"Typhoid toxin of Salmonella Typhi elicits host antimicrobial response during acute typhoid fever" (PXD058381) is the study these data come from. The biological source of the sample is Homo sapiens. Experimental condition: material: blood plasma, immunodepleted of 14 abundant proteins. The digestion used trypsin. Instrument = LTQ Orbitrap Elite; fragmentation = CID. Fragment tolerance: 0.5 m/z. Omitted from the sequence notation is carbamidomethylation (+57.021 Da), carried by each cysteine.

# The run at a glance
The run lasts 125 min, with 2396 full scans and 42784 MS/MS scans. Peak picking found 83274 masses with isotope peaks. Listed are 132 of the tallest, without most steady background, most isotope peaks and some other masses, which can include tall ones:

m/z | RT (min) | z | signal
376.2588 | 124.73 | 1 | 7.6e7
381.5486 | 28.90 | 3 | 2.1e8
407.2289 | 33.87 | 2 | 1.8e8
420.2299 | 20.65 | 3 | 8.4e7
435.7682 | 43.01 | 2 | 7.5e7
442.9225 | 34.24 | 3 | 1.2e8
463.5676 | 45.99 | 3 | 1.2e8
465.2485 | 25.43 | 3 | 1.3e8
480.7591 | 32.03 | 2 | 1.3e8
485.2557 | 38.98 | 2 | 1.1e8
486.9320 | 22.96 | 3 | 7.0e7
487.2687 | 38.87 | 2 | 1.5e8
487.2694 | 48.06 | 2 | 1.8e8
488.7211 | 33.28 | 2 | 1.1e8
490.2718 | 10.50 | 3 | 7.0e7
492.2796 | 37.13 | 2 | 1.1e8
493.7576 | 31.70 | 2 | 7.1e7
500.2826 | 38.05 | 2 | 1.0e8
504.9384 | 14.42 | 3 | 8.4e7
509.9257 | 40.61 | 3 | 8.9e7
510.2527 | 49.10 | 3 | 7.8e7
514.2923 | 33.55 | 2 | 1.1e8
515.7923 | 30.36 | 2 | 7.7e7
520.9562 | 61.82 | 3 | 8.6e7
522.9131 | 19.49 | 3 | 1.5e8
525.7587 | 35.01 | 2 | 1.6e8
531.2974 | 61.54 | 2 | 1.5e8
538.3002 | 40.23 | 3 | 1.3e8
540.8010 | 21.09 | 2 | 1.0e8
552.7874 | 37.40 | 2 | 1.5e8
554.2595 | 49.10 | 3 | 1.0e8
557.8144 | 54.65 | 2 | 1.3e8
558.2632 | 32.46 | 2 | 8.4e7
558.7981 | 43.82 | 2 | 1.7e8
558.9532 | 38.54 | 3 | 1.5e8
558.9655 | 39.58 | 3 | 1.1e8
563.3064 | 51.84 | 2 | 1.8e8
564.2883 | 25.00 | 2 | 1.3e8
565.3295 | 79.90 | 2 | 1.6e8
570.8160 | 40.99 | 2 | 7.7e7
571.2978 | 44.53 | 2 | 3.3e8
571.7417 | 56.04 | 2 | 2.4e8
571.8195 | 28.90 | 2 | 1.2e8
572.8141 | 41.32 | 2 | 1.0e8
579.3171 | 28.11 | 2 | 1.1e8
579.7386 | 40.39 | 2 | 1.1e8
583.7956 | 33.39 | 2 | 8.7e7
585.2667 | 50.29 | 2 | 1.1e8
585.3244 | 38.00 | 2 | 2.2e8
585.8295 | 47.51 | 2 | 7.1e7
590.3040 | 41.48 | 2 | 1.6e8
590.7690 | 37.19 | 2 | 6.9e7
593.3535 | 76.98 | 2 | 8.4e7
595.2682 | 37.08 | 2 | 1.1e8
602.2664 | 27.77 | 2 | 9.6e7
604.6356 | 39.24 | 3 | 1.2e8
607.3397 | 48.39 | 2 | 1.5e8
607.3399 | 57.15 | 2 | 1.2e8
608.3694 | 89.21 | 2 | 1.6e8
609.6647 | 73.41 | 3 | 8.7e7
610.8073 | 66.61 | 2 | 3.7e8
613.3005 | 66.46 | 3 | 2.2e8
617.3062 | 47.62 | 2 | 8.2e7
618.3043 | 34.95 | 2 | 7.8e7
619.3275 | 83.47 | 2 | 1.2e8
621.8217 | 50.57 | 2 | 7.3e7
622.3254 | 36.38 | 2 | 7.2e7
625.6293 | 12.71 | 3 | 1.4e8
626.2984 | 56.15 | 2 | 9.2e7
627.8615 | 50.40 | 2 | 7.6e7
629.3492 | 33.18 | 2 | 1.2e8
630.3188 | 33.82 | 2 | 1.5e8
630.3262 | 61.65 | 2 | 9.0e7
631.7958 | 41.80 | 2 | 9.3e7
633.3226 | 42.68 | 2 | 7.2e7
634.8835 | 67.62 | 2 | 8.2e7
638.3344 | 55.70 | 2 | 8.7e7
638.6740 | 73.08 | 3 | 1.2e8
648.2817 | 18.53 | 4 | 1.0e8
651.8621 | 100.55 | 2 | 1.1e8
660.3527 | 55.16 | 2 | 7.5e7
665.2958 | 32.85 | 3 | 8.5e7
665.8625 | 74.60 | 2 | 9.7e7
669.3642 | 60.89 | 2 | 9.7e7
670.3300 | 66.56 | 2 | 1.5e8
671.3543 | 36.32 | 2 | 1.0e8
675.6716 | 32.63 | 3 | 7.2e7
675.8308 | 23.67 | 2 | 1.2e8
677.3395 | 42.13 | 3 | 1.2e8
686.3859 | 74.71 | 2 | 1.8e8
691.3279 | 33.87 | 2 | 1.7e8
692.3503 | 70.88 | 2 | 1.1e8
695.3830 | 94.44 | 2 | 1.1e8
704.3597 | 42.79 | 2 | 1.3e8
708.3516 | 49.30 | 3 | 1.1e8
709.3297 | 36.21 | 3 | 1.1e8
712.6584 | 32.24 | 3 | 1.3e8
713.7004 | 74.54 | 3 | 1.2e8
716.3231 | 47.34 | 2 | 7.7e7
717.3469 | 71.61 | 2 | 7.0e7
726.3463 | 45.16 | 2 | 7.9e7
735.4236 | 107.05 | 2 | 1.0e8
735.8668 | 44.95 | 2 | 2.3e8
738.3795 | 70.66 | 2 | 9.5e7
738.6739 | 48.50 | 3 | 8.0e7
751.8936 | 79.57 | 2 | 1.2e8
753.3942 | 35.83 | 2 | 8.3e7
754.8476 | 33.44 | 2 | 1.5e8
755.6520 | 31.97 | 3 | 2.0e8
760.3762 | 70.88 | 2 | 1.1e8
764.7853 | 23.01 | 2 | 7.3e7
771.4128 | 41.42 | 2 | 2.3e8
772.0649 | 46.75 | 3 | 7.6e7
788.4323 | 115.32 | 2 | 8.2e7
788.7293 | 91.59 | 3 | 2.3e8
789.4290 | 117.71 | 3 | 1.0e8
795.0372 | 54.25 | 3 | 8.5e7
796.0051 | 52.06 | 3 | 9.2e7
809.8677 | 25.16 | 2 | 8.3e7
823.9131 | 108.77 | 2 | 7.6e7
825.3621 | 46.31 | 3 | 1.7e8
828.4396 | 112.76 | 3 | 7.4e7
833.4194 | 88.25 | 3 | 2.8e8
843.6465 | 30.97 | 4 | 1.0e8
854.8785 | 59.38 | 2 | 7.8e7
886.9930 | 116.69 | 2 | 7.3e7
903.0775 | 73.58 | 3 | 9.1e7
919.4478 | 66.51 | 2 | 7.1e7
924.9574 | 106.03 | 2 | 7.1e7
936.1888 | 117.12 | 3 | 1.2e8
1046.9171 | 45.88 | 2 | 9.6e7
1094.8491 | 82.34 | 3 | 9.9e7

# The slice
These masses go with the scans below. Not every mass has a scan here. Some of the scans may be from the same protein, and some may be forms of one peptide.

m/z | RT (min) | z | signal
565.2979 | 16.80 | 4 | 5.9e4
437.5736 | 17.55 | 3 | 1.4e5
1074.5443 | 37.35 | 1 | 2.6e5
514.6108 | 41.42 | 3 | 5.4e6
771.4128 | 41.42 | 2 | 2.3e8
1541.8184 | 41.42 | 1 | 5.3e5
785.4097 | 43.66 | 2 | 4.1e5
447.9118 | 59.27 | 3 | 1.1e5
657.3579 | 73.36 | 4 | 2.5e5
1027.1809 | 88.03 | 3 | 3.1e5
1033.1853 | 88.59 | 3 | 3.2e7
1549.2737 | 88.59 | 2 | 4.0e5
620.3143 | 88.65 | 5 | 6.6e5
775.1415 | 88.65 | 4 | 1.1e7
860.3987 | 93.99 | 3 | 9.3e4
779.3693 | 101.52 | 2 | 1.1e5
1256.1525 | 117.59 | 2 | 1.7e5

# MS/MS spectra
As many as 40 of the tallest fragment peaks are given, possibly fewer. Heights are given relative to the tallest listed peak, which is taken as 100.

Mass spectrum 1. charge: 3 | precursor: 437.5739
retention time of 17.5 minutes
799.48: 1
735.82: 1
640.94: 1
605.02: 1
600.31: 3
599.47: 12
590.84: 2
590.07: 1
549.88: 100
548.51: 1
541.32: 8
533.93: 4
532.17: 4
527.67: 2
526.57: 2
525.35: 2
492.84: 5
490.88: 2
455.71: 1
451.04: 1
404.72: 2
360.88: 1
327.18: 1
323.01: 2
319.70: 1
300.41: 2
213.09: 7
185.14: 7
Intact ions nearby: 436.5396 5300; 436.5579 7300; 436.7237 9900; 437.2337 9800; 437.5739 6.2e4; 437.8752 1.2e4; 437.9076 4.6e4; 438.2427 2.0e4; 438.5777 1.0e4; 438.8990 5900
Call: LVNGQSHISLS(+27.99)K
Estimated confidence: 0.20
Lower-ranked matches: LVNGQS(+27.99)HISLSK (0.15); LVNGQSHIS(+27.99)LSK (0.05)
The fragments leave the site open.
Labelled peaks for the first candidate:
m/z 492.84: y9++
m/z 549.88: y10++
m/z 213.09: b2+
m/z 185.14: a2+
m/z 599.47: y11++ or b6+

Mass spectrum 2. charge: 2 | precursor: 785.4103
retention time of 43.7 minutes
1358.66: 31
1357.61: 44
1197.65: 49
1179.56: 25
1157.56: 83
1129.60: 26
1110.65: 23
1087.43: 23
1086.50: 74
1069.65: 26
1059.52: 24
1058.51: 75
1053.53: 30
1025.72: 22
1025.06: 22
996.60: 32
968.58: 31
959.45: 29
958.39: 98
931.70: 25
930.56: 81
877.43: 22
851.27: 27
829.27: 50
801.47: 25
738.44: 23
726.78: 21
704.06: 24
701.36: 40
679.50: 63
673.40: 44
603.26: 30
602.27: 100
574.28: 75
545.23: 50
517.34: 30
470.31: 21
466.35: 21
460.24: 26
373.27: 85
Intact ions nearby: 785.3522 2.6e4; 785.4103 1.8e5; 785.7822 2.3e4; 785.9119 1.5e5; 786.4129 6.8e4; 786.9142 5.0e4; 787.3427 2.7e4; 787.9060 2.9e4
Call: VLSLAQEQVGGS(+27.99)PEK
Estimated confidence: 0.35
Lower-ranked matches: VLS(+27.99)LAQEQVGGSPEK (0.05)
The fragments leave the site open.
Labelled peaks for the first candidate:
m/z 373.27: y3+
m/z 545.23: y5+
m/z 602.27: y6+
m/z 701.36: y7+
m/z 829.27: y8+
m/z 958.39: y9+
m/z 1086.50: y10+
m/z 1157.56: y11+
m/z 1357.61: y13+
m/z 679.50: y13++
m/z 968.58: b9+
m/z 1197.65: b12+
m/z 470.31: y4-H2O+
m/z 466.35: b5-H2O+
m/z 1179.56: b12-H2O+
m/z 603.26: y6+ iso1
m/z 959.45: y9+ iso1
m/z 1087.43: y10+ iso1
m/z 1358.66: y13+ iso1

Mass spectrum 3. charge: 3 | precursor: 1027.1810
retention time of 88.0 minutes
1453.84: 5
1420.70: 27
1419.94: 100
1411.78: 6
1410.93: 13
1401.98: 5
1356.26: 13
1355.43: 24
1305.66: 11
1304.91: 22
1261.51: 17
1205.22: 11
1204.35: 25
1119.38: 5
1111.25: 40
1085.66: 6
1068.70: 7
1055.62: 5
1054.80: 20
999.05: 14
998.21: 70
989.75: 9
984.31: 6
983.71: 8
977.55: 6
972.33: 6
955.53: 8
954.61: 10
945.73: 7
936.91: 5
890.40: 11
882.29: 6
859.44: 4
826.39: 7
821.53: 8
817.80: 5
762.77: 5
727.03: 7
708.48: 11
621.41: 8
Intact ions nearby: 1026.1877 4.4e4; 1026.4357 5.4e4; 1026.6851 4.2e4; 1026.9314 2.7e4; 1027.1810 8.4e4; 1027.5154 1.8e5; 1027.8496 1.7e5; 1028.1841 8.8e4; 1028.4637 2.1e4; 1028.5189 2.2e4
Call: LQETSNWLLSQQQAD(-18.01)GSFQDLSPVIHR
Estimated confidence: 0.45
Lower-ranked matches: LQETSNWLLSQQQADGSFQD(-18.01)LSPVIHR (0.25); LQETSNWLLSQQQADGS(-18.01)FQDLSPVIHR (0.15)
The fragments leave the site open.
Labelled peaks for the first candidate:
m/z 621.41: y5+
m/z 708.48: y6+
m/z 821.53: y7+
m/z 727.03: y13++
m/z 762.77: y14++
m/z 826.39: y15++
m/z 890.40: y16++
m/z 954.61: y17++
m/z 998.21: y18++
m/z 1054.80: y19++
m/z 1111.25: y20++
m/z 1204.35: y21++
m/z 1261.51: y22++
m/z 1304.91: y23++
m/z 1355.43: y24++
m/z 1419.94: y25++
m/z 859.44: b7+
m/z 972.33: b8+
m/z 1085.66: b9+
m/z 1068.70: b9-NH3+
m/z 989.75: y26+++ or y18-NH3++

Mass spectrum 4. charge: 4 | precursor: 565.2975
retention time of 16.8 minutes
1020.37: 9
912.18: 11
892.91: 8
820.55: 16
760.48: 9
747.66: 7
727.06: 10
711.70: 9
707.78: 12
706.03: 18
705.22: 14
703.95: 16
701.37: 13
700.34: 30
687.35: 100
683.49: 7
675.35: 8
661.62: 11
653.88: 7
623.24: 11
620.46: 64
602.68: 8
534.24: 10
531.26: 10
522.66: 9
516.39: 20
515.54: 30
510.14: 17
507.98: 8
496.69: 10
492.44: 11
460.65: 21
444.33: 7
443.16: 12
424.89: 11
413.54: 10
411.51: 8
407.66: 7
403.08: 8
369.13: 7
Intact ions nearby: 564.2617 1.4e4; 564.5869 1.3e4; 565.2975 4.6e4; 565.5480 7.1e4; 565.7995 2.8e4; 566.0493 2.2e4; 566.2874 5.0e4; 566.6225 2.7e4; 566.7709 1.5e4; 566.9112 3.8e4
Call: AQHVFQ(+0.98)HAVPQEGKPITNQK
Estimated confidence: 0.45
Lower-ranked matches: AQ(+0.98)HVFQHAVPQEGKPITNQK (0.25); AQHVFQHAVPQ(+0.98)EGKPITNQK (0.05)
The fragments leave the site open.
Labelled peaks for the first candidate:
m/z 700.34: y6+
m/z 507.98: y9++
m/z 620.46: y11++
m/z 912.18: y16++
m/z 460.65: b8++
m/z 623.24: b11++
m/z 683.49: y6-NH3+
m/z 687.35: b12++ or y18+++
m/z 701.37: y6+ iso1

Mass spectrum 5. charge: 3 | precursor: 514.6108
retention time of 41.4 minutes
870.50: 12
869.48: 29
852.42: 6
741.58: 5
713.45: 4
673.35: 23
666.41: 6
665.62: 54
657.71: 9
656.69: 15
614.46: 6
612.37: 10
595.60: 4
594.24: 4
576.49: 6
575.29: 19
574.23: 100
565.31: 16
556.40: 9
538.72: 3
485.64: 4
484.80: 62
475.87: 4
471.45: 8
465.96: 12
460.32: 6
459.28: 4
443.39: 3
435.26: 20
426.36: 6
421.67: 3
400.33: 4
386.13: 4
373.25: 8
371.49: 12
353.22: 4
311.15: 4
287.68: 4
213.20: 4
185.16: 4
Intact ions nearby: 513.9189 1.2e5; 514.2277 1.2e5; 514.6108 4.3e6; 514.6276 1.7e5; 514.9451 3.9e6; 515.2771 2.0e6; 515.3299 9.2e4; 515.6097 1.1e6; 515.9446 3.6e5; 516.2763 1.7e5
Call: VLSLAQEQVGGSPEK
Estimated confidence: 0.99
Lower-ranked matches: nothing close
Labelled peaks:
m/z 373.25: y3+
m/z 460.32: y4+
m/z 574.23: y6+
m/z 287.68: y6++
m/z 673.35: y7+
m/z 465.96: y9++
m/z 565.31: y11++
m/z 665.62: y13++
m/z 213.20: b2+
m/z 612.37: b6+
m/z 741.58: b7+
m/z 371.49: b7++
m/z 869.48: b8+
m/z 435.26: b8++
m/z 484.80: b9++
m/z 426.36: b8-H2O++
m/z 475.87: b9-H2O++
m/z 185.16: a2+
m/z 556.40: y11-H2O++ or y6-H2O+
m/z 575.29: y6+ iso1
m/z 870.50: b8+ iso1

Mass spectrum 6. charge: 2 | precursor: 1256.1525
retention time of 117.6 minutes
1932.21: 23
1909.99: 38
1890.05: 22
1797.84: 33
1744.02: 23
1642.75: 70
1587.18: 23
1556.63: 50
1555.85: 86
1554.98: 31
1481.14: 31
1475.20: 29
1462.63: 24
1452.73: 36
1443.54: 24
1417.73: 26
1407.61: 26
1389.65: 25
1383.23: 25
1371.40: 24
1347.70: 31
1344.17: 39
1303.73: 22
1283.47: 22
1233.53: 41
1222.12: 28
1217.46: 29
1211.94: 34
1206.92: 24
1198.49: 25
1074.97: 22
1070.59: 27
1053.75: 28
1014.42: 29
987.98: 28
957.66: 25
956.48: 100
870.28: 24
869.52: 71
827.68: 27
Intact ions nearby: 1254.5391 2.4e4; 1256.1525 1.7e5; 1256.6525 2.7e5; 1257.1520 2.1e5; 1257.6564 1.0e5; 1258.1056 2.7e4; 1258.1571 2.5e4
Call: (+27.99)-VTASDPLDTLGSEGALSPGGVASLLR
Estimated confidence: 0.40
Lower-ranked matches: nothing close
Labelled peaks:
m/z 869.52: y9+
m/z 956.48: y10+
m/z 1371.40: b14+
m/z 1555.85: b16+
m/z 1642.75: b17+
m/z 1070.59: a11+
m/z 957.66: y10+ iso1

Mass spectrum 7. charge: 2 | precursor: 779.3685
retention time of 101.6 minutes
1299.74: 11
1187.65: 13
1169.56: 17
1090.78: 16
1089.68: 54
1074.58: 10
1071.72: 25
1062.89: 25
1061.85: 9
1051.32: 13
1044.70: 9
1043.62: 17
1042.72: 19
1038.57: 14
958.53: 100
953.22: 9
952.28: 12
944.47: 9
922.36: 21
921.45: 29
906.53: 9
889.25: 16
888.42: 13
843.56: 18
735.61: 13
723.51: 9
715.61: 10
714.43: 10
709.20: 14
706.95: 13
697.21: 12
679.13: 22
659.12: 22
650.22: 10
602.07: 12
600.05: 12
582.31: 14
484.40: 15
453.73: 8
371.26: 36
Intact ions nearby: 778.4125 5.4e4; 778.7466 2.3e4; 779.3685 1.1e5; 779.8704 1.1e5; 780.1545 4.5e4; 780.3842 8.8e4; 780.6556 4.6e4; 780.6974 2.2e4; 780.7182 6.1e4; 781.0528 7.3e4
Call: EEDLIDEDDIPVR
Estimated confidence: 0.99
Lower-ranked matches: nothing close
Labelled peaks:
m/z 371.26: y3+
m/z 484.40: y4+
m/z 714.43: y6+
m/z 843.56: y7+
m/z 958.53: y8+
m/z 1071.72: y9+
m/z 1299.74: y11+
m/z 1074.58: b9+
m/z 1187.65: b10+
m/z 1169.56: b10-H2O+
m/z 582.31: b5-H2O+ or y5-NH3+

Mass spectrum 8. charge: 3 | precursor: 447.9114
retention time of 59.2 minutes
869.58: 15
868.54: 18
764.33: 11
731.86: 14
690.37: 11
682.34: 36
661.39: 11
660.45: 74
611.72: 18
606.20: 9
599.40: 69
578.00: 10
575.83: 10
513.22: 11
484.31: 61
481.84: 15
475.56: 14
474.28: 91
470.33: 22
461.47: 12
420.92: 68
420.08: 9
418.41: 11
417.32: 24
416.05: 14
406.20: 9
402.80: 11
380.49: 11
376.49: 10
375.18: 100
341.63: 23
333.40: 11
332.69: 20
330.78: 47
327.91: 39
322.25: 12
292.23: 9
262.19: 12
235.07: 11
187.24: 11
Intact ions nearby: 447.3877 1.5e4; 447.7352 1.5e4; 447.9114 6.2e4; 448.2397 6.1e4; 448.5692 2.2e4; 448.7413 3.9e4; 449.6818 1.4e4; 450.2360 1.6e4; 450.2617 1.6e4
Call: no reliable match

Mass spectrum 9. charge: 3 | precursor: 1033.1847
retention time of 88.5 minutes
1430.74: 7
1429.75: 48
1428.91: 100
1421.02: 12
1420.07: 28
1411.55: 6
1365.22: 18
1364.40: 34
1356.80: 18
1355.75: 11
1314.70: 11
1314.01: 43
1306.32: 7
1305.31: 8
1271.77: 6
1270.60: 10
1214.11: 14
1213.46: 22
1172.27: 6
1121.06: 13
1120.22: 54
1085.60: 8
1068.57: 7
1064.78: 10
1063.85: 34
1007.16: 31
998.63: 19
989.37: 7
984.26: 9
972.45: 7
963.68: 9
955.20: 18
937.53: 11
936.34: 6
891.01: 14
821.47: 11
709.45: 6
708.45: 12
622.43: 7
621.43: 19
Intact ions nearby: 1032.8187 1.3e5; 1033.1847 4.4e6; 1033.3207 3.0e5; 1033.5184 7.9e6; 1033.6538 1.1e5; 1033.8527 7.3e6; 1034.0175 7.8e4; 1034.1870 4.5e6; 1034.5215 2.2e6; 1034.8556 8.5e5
Call: LQETSNWLLSQQQADGSFQDLSPVIHR
Estimated confidence: 0.99
Lower-ranked matches: nothing close
Labelled peaks:
m/z 621.43: y5+
m/z 708.45: y6+
m/z 821.47: y7+
m/z 1355.75: y12+
m/z 963.68: y17++
m/z 1007.16: y18++
m/z 1063.85: y19++
m/z 1120.22: y20++
m/z 1213.46: y21++
m/z 1270.60: y22++
m/z 1314.01: y23++
m/z 1364.40: y24++
m/z 1428.91: y25++
m/z 972.45: b8+
m/z 1085.60: b9+
m/z 1068.57: b9-NH3+
m/z 622.43: y5+ iso1
m/z 709.45: y6+ iso1

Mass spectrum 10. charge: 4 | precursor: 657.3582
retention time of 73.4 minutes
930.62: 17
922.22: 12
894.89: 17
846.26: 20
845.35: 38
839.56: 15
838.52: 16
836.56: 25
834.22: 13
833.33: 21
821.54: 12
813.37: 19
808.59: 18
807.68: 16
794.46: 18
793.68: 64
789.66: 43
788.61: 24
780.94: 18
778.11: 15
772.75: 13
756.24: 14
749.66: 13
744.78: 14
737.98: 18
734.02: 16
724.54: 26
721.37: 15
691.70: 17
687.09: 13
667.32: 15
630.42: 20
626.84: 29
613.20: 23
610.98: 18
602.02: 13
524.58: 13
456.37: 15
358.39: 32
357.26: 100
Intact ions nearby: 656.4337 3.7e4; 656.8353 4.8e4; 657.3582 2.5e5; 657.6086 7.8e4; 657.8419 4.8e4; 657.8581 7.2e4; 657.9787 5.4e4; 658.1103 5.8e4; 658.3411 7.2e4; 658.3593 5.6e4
Call: SCGLHQLLRGPEVQLVAHSPWLK picked at isotope +1
Estimated confidence: 0.85
Lower-ranked matches: nothing close
Labelled peaks:
m/z 630.42: y5+
m/z 838.52: y7+
m/z 780.94: y14++
m/z 793.68: y21+++
m/z 724.54: b13++
m/z 788.61: b14++
m/z 845.35: b15++
m/z 789.66: b21+++

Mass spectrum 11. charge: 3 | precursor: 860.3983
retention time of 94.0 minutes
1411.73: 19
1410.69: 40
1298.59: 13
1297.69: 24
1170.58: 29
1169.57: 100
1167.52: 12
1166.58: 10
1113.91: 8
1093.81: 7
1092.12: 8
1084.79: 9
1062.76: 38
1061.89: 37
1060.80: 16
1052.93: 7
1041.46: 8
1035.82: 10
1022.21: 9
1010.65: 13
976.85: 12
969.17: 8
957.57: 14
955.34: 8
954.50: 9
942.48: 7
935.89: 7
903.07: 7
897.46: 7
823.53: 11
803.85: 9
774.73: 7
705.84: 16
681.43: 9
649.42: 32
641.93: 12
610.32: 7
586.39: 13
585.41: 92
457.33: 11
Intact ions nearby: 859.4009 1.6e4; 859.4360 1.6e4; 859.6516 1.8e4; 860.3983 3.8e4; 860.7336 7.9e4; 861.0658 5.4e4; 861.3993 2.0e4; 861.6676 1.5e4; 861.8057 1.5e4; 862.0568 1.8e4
Call: TLEIPGNS(+27.99)DPNMIPDGDFNSYVR
Estimated confidence: 0.30
Lower-ranked matches: (+27.99)-TLEIPGNSDPNMIPDGDFNSYVR (0.05)
The fragments leave the site open.
Labelled peaks for the first candidate:
m/z 957.57: y8+
m/z 1169.57: y10+
m/z 585.41: y10++
m/z 641.93: y11++
m/z 1061.89: y19++
m/z 457.33: b4+
m/z 1166.58: b11+
m/z 1297.69: b12+
m/z 649.42: b12++
m/z 1410.69: b13+
m/z 705.84: b13++
m/z 1052.93: y19-H2O++
m/z 823.53: b8-NH3+
m/z 1170.58: y10+ iso1
m/z 1298.59: b12+ iso1
m/z 1411.73: b13+ iso1

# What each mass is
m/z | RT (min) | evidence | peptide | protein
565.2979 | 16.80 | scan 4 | AQHVFQ(+0.98)HAVPQEGKPITNQK (only a guess) | BLMH, if the peptide is right
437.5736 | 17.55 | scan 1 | LVNGQSHISLS(+27.99)K (only a guess) | C4B (or a close relative), if the peptide is right
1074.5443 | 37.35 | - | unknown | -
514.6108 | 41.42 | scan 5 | VLSLAQEQVGGSPEK | C4B (or a close relative)
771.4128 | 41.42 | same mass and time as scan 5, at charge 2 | VLSLAQEQVGGSPEK | C4B (or a close relative)
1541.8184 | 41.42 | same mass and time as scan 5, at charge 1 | VLSLAQEQVGGSPEK | C4B (or a close relative)
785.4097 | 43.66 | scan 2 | VLSLAQEQVGGS(+27.99)PEK (only a guess) | C4B (or a close relative), if the peptide is right
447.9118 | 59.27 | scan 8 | unknown | -
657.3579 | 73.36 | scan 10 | SCGLHQLLRGPEVQLVAHSPWLK picked at isotope +1 | C4B (or a close relative)
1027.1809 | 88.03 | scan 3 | LQETSNWLLSQQQAD(-18.01)GSFQDLSPVIHR (site uncertain) | C4B
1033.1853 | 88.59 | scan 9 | LQETSNWLLSQQQADGSFQDLSPVIHR | C4B
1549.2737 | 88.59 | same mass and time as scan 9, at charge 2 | LQETSNWLLSQQQADGSFQDLSPVIHR | C4B
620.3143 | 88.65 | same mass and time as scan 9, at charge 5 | LQETSNWLLSQQQADGSFQDLSPVIHR | C4B
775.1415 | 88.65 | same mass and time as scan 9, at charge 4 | LQETSNWLLSQQQADGSFQDLSPVIHR | C4B
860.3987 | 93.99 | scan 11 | TLEIPGNS(+27.99)DPNMIPDGDFNSYVR (only a guess) | C4B (or a close relative), if the peptide is right
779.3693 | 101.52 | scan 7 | EEDLIDEDDIPVR | C4B (or a close relative)
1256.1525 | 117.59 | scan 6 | (+27.99)-VTASDPLDTLGSEGALSPGGVASLLR (only a guess) | C4B (or a close relative), if the peptide is right

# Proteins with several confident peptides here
- Scans 3, 5, 7, 9 and 10: 4 peptides of Complement C4-B (C4B, P0C0L5). These scans cover residues 96-118, 763-775 and 1085-1126 of its 1744 residues. 3 of the peptides could also come from a close relative. Scans 1, 2, 6 and 11 may belong here too.